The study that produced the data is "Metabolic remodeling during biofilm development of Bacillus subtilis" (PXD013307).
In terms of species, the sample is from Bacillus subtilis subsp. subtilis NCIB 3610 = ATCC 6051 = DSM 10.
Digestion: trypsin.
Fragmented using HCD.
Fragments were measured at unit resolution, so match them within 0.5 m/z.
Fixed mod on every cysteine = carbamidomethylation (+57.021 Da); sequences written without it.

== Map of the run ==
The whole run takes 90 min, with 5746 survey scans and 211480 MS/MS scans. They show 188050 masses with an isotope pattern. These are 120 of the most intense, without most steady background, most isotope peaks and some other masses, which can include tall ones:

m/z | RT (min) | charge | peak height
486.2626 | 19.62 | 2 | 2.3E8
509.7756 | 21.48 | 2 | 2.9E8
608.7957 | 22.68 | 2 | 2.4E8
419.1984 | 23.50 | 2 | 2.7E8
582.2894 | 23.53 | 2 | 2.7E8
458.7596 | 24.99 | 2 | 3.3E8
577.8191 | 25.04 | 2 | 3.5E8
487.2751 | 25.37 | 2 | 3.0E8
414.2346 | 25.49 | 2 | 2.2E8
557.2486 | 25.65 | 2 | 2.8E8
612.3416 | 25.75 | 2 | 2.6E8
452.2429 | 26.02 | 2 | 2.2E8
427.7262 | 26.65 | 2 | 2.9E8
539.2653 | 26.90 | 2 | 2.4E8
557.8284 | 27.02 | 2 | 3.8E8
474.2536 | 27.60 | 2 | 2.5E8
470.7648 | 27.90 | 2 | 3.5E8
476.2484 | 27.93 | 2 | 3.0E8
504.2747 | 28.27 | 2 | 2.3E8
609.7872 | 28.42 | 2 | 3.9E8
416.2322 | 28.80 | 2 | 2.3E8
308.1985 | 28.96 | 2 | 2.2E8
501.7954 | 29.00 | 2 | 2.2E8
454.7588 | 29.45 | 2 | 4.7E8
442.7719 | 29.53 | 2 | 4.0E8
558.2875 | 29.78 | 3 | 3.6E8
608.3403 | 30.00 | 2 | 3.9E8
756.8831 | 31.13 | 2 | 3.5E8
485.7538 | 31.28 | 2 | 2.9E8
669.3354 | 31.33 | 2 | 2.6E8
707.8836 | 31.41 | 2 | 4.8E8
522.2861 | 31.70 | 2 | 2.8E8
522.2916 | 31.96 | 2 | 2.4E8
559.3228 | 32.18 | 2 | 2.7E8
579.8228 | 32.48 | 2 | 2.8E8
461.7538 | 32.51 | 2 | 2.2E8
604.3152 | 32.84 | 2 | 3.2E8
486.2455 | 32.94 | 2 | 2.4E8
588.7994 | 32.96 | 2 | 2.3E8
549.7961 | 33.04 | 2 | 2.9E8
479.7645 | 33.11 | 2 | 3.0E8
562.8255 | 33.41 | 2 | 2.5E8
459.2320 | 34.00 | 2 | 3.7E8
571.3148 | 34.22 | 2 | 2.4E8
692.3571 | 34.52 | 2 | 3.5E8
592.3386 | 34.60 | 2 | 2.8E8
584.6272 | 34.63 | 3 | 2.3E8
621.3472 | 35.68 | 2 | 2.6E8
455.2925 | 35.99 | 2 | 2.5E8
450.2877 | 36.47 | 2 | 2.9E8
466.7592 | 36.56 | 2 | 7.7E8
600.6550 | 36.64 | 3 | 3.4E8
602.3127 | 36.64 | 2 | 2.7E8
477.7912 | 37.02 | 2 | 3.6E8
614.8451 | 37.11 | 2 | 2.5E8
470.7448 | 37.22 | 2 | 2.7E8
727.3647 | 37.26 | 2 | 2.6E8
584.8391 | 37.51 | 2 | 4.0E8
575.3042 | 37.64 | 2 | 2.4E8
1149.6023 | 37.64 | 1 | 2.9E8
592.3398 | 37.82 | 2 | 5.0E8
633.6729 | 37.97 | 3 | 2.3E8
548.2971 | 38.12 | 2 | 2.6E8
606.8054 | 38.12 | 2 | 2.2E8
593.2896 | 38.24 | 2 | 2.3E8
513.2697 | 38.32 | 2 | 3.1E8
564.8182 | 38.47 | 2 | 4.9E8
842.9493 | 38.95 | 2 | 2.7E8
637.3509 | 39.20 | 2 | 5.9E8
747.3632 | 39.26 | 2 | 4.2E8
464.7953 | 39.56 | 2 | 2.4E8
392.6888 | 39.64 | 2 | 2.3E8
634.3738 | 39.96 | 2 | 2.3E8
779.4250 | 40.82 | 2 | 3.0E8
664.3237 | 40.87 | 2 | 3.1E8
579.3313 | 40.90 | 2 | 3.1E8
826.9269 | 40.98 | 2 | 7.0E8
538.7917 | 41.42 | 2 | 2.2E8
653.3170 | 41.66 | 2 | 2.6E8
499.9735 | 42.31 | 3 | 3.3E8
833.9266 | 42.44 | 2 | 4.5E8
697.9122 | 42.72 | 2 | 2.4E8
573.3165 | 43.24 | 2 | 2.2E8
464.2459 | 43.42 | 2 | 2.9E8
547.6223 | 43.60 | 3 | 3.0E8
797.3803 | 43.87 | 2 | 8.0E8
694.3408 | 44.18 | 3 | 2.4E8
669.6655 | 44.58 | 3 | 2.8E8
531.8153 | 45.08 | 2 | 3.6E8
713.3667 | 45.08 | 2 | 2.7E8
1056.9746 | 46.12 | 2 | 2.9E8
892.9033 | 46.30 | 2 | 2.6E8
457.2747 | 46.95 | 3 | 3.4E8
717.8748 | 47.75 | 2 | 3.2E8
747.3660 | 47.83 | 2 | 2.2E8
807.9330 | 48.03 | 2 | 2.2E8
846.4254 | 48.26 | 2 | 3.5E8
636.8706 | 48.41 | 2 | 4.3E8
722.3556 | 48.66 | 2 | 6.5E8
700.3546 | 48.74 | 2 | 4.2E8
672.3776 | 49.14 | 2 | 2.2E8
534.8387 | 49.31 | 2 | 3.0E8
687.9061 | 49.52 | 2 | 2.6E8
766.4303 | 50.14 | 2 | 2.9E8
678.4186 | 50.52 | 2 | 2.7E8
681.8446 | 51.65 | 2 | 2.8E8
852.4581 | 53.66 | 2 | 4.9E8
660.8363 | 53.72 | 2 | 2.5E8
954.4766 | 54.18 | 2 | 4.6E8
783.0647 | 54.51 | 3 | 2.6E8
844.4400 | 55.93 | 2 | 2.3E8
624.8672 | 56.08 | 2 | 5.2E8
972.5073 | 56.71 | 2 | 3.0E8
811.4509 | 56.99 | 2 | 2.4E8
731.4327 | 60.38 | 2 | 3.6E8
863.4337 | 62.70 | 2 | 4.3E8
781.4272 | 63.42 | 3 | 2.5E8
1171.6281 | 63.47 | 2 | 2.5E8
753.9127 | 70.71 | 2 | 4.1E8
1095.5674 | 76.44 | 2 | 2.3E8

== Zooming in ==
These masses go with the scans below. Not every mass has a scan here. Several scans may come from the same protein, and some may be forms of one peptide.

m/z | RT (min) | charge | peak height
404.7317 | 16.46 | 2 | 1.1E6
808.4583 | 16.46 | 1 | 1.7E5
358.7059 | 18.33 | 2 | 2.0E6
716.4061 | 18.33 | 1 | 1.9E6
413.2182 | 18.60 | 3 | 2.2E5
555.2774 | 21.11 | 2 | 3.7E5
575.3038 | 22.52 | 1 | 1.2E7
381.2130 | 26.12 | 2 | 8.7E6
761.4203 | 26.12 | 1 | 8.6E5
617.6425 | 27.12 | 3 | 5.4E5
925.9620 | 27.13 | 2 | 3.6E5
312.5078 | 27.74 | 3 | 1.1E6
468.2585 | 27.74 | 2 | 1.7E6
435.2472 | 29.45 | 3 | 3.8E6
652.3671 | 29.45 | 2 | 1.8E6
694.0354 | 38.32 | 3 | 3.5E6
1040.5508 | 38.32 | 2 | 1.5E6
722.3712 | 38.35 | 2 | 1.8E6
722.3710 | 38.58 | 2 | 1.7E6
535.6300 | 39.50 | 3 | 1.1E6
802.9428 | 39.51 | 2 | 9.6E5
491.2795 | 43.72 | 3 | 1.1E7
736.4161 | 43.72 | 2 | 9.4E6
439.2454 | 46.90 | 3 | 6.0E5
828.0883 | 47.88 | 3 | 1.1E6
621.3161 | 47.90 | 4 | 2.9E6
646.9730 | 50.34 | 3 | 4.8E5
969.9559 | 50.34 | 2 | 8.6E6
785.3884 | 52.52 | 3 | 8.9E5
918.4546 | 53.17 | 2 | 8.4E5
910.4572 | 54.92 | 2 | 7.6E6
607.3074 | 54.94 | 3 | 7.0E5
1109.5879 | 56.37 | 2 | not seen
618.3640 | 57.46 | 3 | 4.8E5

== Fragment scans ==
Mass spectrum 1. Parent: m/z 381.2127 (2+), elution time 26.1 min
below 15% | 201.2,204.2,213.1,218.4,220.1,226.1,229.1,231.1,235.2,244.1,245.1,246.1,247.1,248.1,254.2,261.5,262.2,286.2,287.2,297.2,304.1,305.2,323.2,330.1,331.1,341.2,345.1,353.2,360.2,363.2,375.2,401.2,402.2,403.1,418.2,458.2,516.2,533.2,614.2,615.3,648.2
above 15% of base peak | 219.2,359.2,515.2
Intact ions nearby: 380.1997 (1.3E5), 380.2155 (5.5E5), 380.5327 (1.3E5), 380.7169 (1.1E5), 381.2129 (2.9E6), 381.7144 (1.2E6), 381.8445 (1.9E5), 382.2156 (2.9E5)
Annotation:
219.2 → a2
244.1 → y2-H2O
247.1 → b2
262.2 → y2
304.1 → b3
341.2 → y3-H2O
359.2 → y3
360.2 → y3 13C
458.2 → y4
515.2 → y5
516.2 → y5 13C
614.2 → y6
Ranking:
1) FVGVPDK: very high

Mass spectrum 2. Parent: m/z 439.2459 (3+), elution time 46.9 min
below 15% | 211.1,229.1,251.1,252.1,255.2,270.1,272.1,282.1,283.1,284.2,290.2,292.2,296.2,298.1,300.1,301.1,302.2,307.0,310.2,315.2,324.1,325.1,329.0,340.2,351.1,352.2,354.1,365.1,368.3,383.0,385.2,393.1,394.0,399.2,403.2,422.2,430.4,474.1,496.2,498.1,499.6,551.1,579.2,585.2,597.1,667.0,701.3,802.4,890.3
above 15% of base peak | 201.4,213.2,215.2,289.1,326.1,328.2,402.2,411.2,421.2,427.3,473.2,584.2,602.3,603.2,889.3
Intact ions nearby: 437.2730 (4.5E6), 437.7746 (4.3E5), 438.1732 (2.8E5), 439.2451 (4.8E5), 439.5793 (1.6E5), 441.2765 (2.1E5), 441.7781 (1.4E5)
Annotation:
215.2 → b2
272.1 → y2-NH3
289.1 → y2
300.1 → a3
328.2 → b3
351.1 → y6++
385.2 → y3-NH3
402.2 → y3
403.2 → y3 13C
427.3 → b4
473.2 → y4
474.1 → y4 13C
496.2 → b5-H2O
584.2 → y5-H2O
602.3 → y5
603.2 → y5 13C
701.3 → y6
802.4 → y7
889.3 → y8
890.3 → y8 13C
Ranking:
1) DVLVSTVEALNR: very high

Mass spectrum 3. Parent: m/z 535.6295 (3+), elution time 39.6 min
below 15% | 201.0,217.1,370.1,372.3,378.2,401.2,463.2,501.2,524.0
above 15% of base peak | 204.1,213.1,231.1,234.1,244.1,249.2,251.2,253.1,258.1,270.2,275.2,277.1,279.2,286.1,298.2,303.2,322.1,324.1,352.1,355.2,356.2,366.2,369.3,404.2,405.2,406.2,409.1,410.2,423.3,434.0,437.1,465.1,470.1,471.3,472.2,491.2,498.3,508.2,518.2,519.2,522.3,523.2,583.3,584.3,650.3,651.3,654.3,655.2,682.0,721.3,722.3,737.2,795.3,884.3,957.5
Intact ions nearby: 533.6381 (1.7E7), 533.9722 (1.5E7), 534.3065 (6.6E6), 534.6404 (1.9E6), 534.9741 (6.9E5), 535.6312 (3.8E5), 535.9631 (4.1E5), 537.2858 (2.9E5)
Annotation:
322.1 → y2
369.3 → b7-H2O++
378.2 → b7++
409.1 → y3
410.2 → y3 13C
470.1 → b4
522.3 → y4
523.2 → y4 13C
583.3 → b5
650.3 → y5
651.3 → y5 13C
654.3 → b6
655.2 → b6 13C
721.3 → y6
884.3 → b8
Ranking:
1) AREILATEAQLSFR: very high

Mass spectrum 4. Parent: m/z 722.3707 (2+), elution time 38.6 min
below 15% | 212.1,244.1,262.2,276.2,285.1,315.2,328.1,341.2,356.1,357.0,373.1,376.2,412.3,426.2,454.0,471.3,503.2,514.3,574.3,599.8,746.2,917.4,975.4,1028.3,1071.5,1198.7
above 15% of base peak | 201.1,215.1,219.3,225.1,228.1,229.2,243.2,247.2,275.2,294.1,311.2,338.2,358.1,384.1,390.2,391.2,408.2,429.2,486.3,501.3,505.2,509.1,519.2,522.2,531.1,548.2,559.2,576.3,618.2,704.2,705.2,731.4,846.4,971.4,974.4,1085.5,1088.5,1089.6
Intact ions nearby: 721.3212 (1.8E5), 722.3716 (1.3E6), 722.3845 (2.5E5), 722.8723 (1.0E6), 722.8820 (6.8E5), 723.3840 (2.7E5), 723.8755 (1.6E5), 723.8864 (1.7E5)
Annotation:
201.1 → y2-NH3
215.1 → a2
225.1 → b2-H2O
243.2 → b2
275.2 → y3
328.1 → a3
338.2 → b3-H2O
356.1 → b3
373.1 → y4-NH3
390.2 → y4
391.2 → y4 13C
501.3 → y5-H2O
519.2 → y5
618.2 → y6
731.4 → y7
846.4 → y8
917.4 → y9
974.4 → y10
975.4 → y10 13C
1071.5 → y11-NH3
1088.5 → y11
1089.6 → y11 13C
Ranking:
1) ELLNGADLVEN[+0.9840]GAK: high

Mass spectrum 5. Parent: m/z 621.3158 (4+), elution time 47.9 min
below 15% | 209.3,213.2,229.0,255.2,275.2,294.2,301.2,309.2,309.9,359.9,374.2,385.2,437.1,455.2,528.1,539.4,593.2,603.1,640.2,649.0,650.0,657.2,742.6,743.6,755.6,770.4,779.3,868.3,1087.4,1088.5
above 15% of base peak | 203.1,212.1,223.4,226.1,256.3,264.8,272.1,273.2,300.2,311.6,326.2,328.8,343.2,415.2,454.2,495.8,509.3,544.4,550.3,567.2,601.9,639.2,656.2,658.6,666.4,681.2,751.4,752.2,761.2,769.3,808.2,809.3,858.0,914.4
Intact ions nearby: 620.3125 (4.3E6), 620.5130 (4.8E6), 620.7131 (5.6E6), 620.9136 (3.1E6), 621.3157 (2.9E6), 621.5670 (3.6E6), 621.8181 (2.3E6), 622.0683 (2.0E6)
Annotation:
203.1 → b2
255.2 → y4++
272.1 → a3
275.2 → y2
300.2 → b3
509.3 → y4
528.1 → b5
544.4 → y9++
601.9 → y10++
639.2 → b6-NH3
640.2 → b6-NH3 13C
656.2 → b6
657.2 → b6 13C
658.6 → y11++
681.2 → y6
751.4 → y12++
761.2 → y19+++
769.3 → b7
770.4 → b7 13C
808.2 → y13++
868.3 → b8
1087.4 → y9
Ranking:
1) MAPNNQLVIWLDYDKGDSFKK: very high

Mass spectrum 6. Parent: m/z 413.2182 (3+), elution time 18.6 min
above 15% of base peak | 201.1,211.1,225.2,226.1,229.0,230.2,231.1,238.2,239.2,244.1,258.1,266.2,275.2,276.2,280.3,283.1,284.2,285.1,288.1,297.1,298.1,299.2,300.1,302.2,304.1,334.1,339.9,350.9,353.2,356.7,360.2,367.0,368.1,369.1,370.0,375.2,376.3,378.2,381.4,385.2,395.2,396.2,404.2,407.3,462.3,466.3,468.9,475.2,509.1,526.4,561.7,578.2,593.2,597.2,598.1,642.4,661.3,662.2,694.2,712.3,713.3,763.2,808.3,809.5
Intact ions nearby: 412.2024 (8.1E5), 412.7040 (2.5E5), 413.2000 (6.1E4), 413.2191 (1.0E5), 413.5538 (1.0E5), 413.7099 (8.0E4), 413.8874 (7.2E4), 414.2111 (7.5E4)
Annotation:
238.2 → y4++
258.1 → y2-NH3
275.2 → y2
376.3 → y3
407.3 → precursor-H2O+++
468.9 → y8++
475.2 → y4
526.4 → y9++
561.7 → y10++
661.3 → y6
763.2 → b7
808.3 → y7
809.5 → y7 13C
Ranking:
1) DADKFGEVTKK: very high

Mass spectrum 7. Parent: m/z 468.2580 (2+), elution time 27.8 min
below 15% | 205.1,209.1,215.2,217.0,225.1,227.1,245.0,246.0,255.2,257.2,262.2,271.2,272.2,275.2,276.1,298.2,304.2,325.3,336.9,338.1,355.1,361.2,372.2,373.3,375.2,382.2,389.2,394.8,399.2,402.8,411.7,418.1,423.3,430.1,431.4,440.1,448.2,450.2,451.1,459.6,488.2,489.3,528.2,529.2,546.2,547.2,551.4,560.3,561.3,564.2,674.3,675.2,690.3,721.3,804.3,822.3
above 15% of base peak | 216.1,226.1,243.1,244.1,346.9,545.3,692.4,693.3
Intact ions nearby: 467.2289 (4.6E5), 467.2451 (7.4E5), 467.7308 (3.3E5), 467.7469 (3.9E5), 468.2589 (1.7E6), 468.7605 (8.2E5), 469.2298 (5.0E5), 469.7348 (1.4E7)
Annotation:
216.1 → a2
226.1 → b2-H2O
244.1 → b2
257.2 → y2-H2O
275.2 → y2
346.9 → y6++
372.2 → y3-NH3
389.2 → y3
430.1 → b4-H2O
440.1 → y7++
448.2 → b4
488.2 → y4
489.3 → y4 13C
529.2 → b5-H2O
545.3 → y5
546.2 → y5 13C
692.4 → y6
693.3 → y6 13C
Ranking:
1) GWFGVNKK: very high

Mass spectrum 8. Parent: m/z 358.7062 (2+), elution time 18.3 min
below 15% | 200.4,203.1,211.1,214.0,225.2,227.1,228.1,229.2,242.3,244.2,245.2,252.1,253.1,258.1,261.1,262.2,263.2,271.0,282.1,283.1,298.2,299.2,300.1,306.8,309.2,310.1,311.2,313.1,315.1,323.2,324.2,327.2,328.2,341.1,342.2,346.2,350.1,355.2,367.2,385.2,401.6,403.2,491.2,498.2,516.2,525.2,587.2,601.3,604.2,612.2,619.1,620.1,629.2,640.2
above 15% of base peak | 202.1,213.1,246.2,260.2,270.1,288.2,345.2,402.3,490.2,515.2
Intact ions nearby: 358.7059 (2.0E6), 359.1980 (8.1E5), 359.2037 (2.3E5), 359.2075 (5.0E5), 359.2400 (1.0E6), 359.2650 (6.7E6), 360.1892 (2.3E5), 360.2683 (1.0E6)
Annotation:
202.1 → b2
229.2 → y2-NH3
246.2 → y2
298.2 → b3-NH3
315.1 → b3
327.2 → y3-H2O
345.2 → y3
355.2 → b4-NH3
402.3 → y4
403.2 → y4 13C
515.2 → y5
516.2 → y5 13C
Ranking:
1) SNIGVAR: high

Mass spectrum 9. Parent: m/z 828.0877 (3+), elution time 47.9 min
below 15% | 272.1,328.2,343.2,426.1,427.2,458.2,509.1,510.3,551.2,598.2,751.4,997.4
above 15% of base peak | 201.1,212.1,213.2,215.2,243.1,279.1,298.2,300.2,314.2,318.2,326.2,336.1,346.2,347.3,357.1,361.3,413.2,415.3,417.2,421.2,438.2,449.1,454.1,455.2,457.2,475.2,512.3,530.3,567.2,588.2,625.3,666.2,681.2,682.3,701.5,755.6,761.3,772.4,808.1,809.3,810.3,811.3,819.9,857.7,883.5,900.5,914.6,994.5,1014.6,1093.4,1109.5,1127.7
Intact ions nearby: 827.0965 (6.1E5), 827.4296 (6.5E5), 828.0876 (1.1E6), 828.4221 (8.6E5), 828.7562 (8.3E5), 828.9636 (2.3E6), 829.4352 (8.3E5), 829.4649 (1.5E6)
Same neutral mass as scan 5, in a different charge state and at about the same time. The peaks in common include that scan's b3, y4, y6 and y13++.
Annotation:
272.1 → a3
300.2 → b3
509.1 → y4
681.2 → y6
751.4 → y12++ or b7-H2O
808.1 → y13++
857.7 → y14++
Ranking:
1) MAPNNQLVIWLDYDKGDSFKK: high

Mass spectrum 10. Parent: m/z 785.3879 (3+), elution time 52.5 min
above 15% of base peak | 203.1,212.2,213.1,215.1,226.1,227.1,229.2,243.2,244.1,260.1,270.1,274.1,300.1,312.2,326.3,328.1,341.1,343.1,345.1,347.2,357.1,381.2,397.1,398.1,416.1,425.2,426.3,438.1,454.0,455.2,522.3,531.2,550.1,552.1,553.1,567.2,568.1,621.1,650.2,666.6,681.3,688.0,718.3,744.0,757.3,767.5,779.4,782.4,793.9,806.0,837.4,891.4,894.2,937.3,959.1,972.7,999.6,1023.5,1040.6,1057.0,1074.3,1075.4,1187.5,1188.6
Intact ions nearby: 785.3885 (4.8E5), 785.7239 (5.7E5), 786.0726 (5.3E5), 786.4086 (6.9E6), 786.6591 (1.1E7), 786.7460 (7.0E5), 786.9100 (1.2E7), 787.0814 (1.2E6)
Compared with scan 5, this peptide measures about 128.09 Da lighter. Shared peaks include scan 5's b2 and b3. Moved by the same mass, divided by the ion's charge: that scan's y4 to 381.2 (y3 here), y6 to 553.1 (y5 here), y13++ to 744.0 (y12++ here), y19+++ to 718.3 (y18+++ here).
Annotation:
203.1 → b2
300.1 → b3
381.2 → y3
397.1 → b4-NH3
553.1 → y5
567.2 → y14+++
681.3 → y6
718.3 → y18+++
744.0 → y12++
837.4 → b14++
1074.3 → y9
1187.5 → y10
Ranking:
1) MAPNNQLVIWLDYDKGDSFK: high

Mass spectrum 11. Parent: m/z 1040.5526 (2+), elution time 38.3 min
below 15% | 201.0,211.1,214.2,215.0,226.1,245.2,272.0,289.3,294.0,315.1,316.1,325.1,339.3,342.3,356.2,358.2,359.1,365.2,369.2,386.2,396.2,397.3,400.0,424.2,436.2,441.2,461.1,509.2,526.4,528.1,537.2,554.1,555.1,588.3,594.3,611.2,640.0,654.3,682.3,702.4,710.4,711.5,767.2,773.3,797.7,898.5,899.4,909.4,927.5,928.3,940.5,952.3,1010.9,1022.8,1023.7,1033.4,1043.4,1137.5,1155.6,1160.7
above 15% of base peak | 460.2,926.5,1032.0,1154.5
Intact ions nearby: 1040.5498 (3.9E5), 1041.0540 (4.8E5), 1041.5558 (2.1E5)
Annotation:
211.1 → b2-NH3
289.3 → y2
325.1 → b3-NH3
342.3 → b3
386.2 → y3-NH3
424.2 → b4-NH3
441.2 → b4
460.2 → y4
461.1 → y4 13C
526.4 → a5
537.2 → b5-NH3
594.3 → b6-NH3
611.2 → b6
702.4 → y6
710.4 → b7
909.4 → b9-NH3
926.5 → b9
927.5 → b9 13C
1137.5 → b11
1154.5 → y10
1155.6 → y10 13C
Ranking:
1) RANVLGVSEPNIQIEGNNR: very high

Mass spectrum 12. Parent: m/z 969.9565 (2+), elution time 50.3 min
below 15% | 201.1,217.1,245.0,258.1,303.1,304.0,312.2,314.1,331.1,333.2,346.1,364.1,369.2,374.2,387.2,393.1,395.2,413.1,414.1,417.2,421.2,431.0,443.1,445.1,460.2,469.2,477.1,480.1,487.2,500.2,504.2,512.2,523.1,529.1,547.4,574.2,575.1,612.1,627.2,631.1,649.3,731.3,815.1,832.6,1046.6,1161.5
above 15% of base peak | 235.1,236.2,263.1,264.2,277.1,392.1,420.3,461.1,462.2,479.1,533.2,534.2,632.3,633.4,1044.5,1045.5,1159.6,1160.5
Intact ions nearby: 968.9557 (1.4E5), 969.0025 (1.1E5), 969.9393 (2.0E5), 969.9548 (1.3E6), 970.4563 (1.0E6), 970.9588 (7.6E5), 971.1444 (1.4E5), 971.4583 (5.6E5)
Annotation:
235.1 → a2
245.0 → b2-H2O
258.1 → y2-H2O
263.1 → b2
333.2 → y3
364.1 → a3
374.2 → b3-H2O
392.1 → b3
393.1 → b3 13C
420.3 → y4
421.2 → y4 13C
461.1 → b4-H2O
462.2 → b4-H2O 13C
479.1 → b4
480.1 → b4 13C
523.1 → y10++
533.2 → y5
574.2 → b5-H2O
631.1 → b6-H2O
632.3 → y6
649.3 → b6
731.3 → y7
832.6 → y8
1044.5 → y10
1159.6 → y11
Ranking:
1) DFESLGMDPDTVVLSGEK: very high

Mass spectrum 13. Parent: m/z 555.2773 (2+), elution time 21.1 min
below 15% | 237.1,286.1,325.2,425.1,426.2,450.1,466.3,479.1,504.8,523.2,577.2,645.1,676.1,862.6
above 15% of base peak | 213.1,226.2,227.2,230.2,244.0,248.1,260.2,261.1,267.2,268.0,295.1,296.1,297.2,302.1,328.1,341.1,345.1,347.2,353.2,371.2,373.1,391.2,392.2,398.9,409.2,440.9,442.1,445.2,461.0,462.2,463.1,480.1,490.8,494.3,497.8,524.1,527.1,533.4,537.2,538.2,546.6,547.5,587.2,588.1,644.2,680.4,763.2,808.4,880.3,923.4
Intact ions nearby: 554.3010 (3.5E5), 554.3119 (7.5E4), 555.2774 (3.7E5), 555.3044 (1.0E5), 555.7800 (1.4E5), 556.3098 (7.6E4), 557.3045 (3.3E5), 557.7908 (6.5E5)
Against scan 6, this peptide measures about 128.09 Da lighter. Recurring here: scan 6's b7. Moved by the same mass, divided by the ion's charge: that scan's y3 to 248.1 (y2 here), y4 to 347.2 (y3 here), y6 to 533.4 (y5 here), y7 to 680.4 (y6 here), y10++ to 497.8 (y9++ here).
Annotation:
248.1 → y2
267.2 → y5++
302.1 → b3
347.2 → y3
497.8 → y9++
533.4 → y5
546.6 → precursor-H2O++
577.2 → b5
680.4 → y6
763.2 → b7
808.4 → y7
923.4 → y8
Ranking:
1) DADKFGEVTK: very high

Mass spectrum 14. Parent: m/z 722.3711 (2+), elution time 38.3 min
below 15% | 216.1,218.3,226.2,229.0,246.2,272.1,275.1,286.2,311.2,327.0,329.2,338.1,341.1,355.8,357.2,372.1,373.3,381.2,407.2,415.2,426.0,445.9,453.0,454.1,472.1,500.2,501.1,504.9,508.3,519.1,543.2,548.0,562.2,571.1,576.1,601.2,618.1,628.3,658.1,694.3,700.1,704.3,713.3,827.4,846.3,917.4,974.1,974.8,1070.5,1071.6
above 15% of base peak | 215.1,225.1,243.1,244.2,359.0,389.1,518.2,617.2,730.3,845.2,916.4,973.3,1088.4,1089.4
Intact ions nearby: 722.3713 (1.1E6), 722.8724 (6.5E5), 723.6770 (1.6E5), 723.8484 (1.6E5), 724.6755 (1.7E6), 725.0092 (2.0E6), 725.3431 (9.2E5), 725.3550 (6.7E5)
The same precursor as scan 4 and at about the same time. A modification may sit on another residue here, which would move the fragments between the two sites. Recurring here: that scan's b2, y3 and y11.
Annotation:
215.1 → a2
225.1 → b2-H2O
243.1 → b2
275.1 → y3
338.1 → b3-H2O
372.1 → y4-NH3
389.1 → y4
453.0 → b4-H2O
454.1 → b4-NH3
501.1 → y5-NH3
518.2 → y5
519.1 → y5 13C
571.1 → a6
601.2 → y12++
617.2 → y6
618.1 → y6 13C
730.3 → y7
845.2 → y8
846.3 → y8 13C
916.4 → y9
917.4 → y9 13C
973.3 → y10
1070.5 → y11-H2O
1088.4 → y11
1089.4 → y11 13C
Ranking:
1) ELLN[+0.9840]GADLVENGAK: very high

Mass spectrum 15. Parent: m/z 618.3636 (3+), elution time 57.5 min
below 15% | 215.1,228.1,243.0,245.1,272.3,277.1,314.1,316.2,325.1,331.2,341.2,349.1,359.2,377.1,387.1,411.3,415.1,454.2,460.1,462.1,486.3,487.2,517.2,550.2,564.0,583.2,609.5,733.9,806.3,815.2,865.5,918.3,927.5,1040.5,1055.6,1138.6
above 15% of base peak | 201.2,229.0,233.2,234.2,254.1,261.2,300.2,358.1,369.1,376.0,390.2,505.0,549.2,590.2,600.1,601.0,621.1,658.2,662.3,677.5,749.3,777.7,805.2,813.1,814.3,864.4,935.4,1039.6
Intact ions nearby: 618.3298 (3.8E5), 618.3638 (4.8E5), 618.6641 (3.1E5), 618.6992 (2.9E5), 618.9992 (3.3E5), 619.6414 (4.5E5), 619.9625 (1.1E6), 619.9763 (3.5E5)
Annotation:
201.2 → a2
229.0 → b2
300.2 → b3
369.1 → b4-H2O
387.1 → b4
564.0 → y11++
609.5 → b13-H2O++
621.1 → y12++
677.5 → y13++
733.9 → y14++
777.7 → y15++
813.1 → y16++
927.5 → y8
1039.6 → b11
1040.5 → b11 13C
1055.6 → y10
Ranking:
1) DLASILNAGALPVKLTEK: very high

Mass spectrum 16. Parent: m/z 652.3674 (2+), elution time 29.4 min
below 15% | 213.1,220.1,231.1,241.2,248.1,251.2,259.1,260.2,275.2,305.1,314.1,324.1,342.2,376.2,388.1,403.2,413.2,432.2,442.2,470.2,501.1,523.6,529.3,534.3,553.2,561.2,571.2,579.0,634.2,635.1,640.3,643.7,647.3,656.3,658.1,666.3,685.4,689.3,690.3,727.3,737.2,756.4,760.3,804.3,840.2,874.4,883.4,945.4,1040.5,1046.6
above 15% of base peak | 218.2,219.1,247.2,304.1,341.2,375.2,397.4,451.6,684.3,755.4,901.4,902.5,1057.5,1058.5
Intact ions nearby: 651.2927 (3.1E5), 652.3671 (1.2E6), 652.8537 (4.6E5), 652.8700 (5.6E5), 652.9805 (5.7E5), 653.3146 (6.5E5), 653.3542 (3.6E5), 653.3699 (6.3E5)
Relative to scan 1, the neutral mass is about 542.31 Da heavier. Shared peaks include that scan's b2 and b3. Moved by the same mass: that scan's y2 to 804.3 (y7 here), y3 to 901.4 (y8 here), y5 to 1057.5 (y10 here).
Annotation:
218.2 → y2
219.1 → a2
247.2 → b2
304.1 → b3
314.1 → y3-NH3
375.2 → a4
403.2 → b4
432.2 → y4
451.6 → y8++
529.3 → y10++
561.2 → y5
689.3 → y6
690.3 → y6 13C
804.3 → y7
883.4 → y8-H2O
901.4 → y8
902.5 → y8 13C
945.4 → a9
1040.5 → y10-NH3
1057.5 → y10
1058.5 → y10 13C
Ranking:
1) FVGVPDKETIAK: very high

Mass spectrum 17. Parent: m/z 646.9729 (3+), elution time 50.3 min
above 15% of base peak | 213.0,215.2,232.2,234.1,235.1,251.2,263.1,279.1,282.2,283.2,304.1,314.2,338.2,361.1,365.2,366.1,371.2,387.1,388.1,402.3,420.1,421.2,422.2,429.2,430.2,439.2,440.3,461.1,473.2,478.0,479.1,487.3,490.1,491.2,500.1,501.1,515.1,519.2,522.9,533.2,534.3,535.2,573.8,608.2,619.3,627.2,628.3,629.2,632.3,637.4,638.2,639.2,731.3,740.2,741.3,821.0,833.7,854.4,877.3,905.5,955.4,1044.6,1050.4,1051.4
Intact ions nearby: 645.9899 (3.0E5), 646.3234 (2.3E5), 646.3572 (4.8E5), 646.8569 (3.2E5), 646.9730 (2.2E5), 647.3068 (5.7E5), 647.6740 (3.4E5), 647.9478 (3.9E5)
Same neutral mass as scan 12, in a different charge state and at about the same time. Shared peaks include that scan's b2, y4, y5, y6, y7, y10 and y10++.
Annotation:
235.1 → a2
263.1 → b2
420.1 → y4
522.9 → y10++
533.2 → y5
632.3 → y6
731.3 → y7
877.3 → b8-H2O
1044.6 → y10
Ranking:
1) DFESLGMDPDTVVLSGEK: high

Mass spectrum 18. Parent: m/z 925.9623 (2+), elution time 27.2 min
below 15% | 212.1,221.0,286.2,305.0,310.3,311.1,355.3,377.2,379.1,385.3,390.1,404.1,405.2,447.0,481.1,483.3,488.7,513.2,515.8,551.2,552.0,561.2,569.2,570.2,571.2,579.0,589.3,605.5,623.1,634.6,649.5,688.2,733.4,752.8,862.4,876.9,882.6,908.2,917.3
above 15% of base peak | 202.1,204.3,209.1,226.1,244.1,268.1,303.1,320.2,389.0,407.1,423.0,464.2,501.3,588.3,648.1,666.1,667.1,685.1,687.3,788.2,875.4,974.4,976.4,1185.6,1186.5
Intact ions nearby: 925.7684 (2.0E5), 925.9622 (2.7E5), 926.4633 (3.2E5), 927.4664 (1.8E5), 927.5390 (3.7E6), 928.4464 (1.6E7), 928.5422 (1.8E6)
Annotation:
204.3 → y2
226.1 → b2-H2O
244.1 → b2
286.2 → y3-NH3
303.1 → y3
379.1 → a3
389.0 → b3-H2O
404.1 → y4
407.1 → b3
464.2 → b4
501.3 → y5
551.2 → b5
588.3 → y6
589.3 → y6 13C
666.1 → b6
667.1 → b6 13C
687.3 → y7
875.4 → y9
974.4 → y10
976.4 → b9
1185.6 → y12
1186.5 → y12 13C
Ranking:
1) DKYGSDPNVSTVSPTVGK: very high

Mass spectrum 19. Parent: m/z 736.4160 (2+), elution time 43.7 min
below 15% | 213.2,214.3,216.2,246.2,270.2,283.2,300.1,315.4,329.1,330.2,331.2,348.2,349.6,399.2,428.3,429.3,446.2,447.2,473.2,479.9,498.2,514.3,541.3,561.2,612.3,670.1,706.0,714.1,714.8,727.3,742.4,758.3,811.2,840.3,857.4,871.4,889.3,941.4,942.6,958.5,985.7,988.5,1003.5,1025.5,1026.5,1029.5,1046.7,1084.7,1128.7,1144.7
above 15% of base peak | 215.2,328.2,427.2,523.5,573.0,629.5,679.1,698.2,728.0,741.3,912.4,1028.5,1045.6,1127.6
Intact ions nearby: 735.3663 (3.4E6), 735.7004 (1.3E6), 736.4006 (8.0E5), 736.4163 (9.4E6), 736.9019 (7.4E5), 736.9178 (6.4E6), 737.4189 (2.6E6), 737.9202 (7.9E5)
Relative to scan 2, the neutral mass is about 156.10 Da heavier. The peaks in common include that scan's b2, b3 and b4. Shifted by that mass: that scan's y4 to 629.5 (y5 here), y5 to 758.3 (y6 here), y6 to 857.4 (y7 here), y7 to 958.5 (y8 here), y8 to 1045.6 (y9 here).
Annotation:
215.2 → b2
300.1 → a3
328.2 → b3
331.2 → y2
399.2 → a4
427.2 → b4
479.9 → y8++
514.3 → b5
523.5 → y9++
541.3 → y4-NH3
573.0 → y10++
612.3 → y5-NH3
629.5 → y5
679.1 → y12++
727.3 → precursor-H2O++
758.3 → y6
857.4 → y7
958.5 → y8
1028.5 → y9-NH3
1029.5 → y9-NH3 13C
1045.6 → y9
1046.7 → y9 13C
1127.6 → y10-NH3
1128.7 → y10-NH3 13C
1144.7 → y10
Ranking:
1) DVLVSTVEALNRR: very high

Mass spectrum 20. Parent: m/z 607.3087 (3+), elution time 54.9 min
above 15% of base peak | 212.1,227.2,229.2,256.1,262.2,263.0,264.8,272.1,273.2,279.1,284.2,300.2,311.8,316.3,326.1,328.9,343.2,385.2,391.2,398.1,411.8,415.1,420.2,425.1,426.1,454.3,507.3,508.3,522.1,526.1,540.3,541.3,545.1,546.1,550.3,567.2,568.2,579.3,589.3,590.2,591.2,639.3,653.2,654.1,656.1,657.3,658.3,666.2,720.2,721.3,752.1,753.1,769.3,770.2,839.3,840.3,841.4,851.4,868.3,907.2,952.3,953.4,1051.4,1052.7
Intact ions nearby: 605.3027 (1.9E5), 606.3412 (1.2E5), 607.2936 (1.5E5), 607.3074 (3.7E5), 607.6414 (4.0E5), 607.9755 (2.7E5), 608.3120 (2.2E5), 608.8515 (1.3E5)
Against scan 10, this peptide measures about 534.24 Da lighter. Recurring here: that scan's b3. Shifted by that mass: scan 10's y9 to 540.3 (y4 here), y10 to 653.2 (y5 here).
Annotation:
262.2 → y2
272.1 → a3
300.2 → b3
385.2 → b7++
420.2 → y6++
425.1 → y3
522.1 → y4-H2O
526.1 → y8++
540.3 → y4
541.3 → y4 13C
653.2 → y5
654.1 → y5 13C
656.1 → b6
657.3 → b6 13C
769.3 → b7
839.3 → y6
868.3 → b8
952.3 → y7
953.4 → y7 13C
1051.4 → y8
Ranking:
1) MAPNNQLVIWLDYDK: very high

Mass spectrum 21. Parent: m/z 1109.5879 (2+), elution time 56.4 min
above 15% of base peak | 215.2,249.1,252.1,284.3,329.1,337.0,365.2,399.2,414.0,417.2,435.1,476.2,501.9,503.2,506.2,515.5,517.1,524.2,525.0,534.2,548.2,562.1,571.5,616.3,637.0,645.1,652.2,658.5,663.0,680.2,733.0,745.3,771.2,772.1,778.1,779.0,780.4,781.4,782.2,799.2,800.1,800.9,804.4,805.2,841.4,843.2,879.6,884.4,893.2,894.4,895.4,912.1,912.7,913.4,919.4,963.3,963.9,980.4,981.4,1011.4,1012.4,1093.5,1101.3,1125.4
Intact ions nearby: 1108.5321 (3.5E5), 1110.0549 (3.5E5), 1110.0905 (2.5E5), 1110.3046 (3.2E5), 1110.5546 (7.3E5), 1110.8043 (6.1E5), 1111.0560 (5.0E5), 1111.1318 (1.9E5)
Annotation:
249.1 → b2
417.2 → b4-H2O
435.1 → b4
506.2 → y4-H2O or b9++
524.2 → y4
548.2 → b5
645.1 → b6-NH3
652.2 → y5
771.2 → a7
780.4 → y6
781.4 → b7-H2O
782.2 → b7-NH3
799.2 → b7
800.1 → b7 13C
884.4 → a8
894.4 → b8-H2O
980.4 → y8
981.4 → y8 13C
1011.4 → b9
1093.5 → y9
1101.3 → precursor-NH3++
1125.4 → b10
Ranking:
1) TFADLNHIVNLSLQQTFTR: very high

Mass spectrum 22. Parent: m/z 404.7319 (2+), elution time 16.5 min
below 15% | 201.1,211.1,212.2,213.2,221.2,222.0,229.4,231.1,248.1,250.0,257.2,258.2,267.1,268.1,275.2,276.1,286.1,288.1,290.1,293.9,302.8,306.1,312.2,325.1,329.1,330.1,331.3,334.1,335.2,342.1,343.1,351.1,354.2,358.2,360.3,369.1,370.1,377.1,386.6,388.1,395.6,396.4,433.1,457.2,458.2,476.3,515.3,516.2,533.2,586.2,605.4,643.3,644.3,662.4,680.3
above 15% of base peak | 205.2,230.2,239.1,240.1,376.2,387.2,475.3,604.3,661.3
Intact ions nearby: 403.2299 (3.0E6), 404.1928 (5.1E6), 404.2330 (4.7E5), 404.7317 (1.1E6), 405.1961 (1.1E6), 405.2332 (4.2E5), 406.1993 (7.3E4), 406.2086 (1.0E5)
Compared with scan 6, this peptide measures about 429.18 Da lighter. The peaks in common include that scan's y2, y3, y4 and y6. Moved by the same mass: that scan's b7 to 334.1 (b3 here).
Annotation:
205.2 → b2
257.2 → y2-H2O
258.2 → y2-NH3
275.2 → y2
293.9 → y5-H2O++
306.1 → a3
334.1 → b3
358.2 → y3-H2O
376.2 → y3
377.1 → y3 13C
433.1 → b4
475.3 → y4
476.3 → y4 13C
604.3 → y5
605.4 → y5 13C
643.3 → y6-H2O
661.3 → y6
662.4 → b6
Ranking:
1) FGEVTKK: very high

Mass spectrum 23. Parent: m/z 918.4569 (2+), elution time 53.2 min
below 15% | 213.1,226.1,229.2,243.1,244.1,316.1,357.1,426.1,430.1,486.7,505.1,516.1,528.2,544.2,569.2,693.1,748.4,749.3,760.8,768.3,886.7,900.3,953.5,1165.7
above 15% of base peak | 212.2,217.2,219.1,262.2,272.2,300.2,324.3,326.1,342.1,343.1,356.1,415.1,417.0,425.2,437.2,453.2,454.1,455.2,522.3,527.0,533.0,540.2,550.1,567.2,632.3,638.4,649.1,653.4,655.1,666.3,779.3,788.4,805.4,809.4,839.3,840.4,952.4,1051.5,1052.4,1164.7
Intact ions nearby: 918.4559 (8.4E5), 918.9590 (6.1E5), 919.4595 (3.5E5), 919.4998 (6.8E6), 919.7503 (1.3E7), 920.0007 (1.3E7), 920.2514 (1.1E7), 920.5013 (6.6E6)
Against scan 20, this peptide measures about 15.99 Da heavier. The peaks in common include that scan's y2, y3, y4, y5, y6, y7 and y8. Moved by the same mass: that scan's b3 to 316.1.
Annotation:
219.1 → b2
244.1 → y2-H2O
262.2 → y2
316.1 → b3
425.2 → y3
426.1 → y3 13C
430.1 → b4
540.2 → y4
544.2 → b5
653.4 → y5
768.3 → b7-NH3
809.4 → y13++
839.3 → y6
840.4 → y6 13C
952.4 → y7
953.5 → y7 13C
1051.5 → y8
1052.4 → y8 13C
1164.7 → y9
1165.7 → y9 13C
Ranking:
1) M[+15.9949]APNNQLVIWLDYDK: very high

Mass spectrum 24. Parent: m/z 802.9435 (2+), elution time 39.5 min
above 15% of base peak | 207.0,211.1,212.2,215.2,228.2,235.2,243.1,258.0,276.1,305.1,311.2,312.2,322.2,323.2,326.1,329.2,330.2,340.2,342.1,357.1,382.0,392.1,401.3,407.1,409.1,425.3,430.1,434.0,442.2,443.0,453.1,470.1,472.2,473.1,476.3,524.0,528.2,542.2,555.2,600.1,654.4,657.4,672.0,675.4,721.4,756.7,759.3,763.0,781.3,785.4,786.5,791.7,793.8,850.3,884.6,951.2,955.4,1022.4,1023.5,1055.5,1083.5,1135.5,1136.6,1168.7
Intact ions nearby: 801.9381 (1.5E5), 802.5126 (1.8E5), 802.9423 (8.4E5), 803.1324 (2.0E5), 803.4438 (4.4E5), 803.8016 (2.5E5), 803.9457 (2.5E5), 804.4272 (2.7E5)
Same neutral mass as scan 3, at another charge and at about the same time. Recurring here: scan 3's b4, b6, b8, y2, y3 and y6.
Annotation:
211.1 → b2-NH3
228.2 → b2
305.1 → y2-NH3
322.2 → y2
329.2 → a3
340.2 → b3-NH3
357.1 → b3
392.1 → y3-NH3
409.1 → y3
442.2 → a4
453.1 → b4-NH3
470.1 → b4
476.3 → y8++
555.2 → a5
654.4 → b6
721.4 → y6
793.8 → precursor-H2O++
850.3 → y7
884.6 → b8
951.2 → y8
955.4 → b9
1022.4 → y9
1023.5 → y9 13C
1083.5 → b10
1135.5 → y10
1136.6 → y10 13C
Ranking:
1) AREILATEAQLSFR: very high

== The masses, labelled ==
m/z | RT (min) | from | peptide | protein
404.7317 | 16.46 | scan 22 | FGEVTKK | secDF
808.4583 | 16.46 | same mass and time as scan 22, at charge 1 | FGEVTKK | secDF
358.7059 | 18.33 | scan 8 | SNIGVAR | secDF
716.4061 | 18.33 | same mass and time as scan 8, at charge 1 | SNIGVAR | secDF
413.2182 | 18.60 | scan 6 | DADKFGEVTKK | secDF
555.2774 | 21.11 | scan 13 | DADKFGEVTK | secDF
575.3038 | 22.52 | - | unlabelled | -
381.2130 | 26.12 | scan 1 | FVGVPDK | secDF
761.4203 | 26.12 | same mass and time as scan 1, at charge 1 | FVGVPDK | secDF
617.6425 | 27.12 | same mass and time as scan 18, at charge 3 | DKYGSDPNVSTVSPTVGK | secDF
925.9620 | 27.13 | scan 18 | DKYGSDPNVSTVSPTVGK | secDF
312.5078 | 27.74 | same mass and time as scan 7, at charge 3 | GWFGVNKK | secDF
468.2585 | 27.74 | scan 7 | GWFGVNKK | secDF
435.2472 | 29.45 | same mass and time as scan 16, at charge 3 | FVGVPDKETIAK | secDF
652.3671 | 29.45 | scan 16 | FVGVPDKETIAK | secDF
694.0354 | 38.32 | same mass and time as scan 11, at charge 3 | RANVLGVSEPNIQIEGNNR | secDF
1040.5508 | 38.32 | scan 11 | RANVLGVSEPNIQIEGNNR | secDF
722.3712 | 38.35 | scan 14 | ELLN[+0.9840]GADLVENGAK | secDF
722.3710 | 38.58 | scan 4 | ELLNGADLVEN[+0.9840]GAK | secDF
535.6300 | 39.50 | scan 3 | AREILATEAQLSFR | secDF
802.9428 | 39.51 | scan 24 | AREILATEAQLSFR | secDF
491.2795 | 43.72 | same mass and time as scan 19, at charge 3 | DVLVSTVEALNRR | secDF
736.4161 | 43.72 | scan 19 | DVLVSTVEALNRR | secDF
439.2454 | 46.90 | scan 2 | DVLVSTVEALNR | secDF
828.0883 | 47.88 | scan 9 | MAPNNQLVIWLDYDKGDSFKK | secDF
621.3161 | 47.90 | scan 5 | MAPNNQLVIWLDYDKGDSFKK | secDF
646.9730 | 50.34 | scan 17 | DFESLGMDPDTVVLSGEK | secDF
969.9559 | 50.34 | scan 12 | DFESLGMDPDTVVLSGEK | secDF
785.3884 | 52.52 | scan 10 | MAPNNQLVIWLDYDKGDSFK | secDF
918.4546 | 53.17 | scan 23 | M[+15.9949]APNNQLVIWLDYDK | secDF
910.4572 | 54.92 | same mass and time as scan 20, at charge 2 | MAPNNQLVIWLDYDK | secDF
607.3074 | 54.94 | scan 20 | MAPNNQLVIWLDYDK | secDF
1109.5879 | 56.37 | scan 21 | TFADLNHIVNLSLQQTFTR | secDF
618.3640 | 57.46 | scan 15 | DLASILNAGALPVKLTEK | secDF

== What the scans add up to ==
- Scans 1, 2, 3, 4, 5, 6, 7, 8, 9, 10, 11, 12, 13, 14, 15, 16, 17, 18, 19, 20, 21, 22, 23 and 24: 19 peptides of Protein translocase subunit SecDF (secDF, O32047). These scans cover residues 59-89, 103-116, 122-135, 153-163, 167-187, 224-241, 419-426, 504-540, 547-564 and 656-674 of its 737 residues.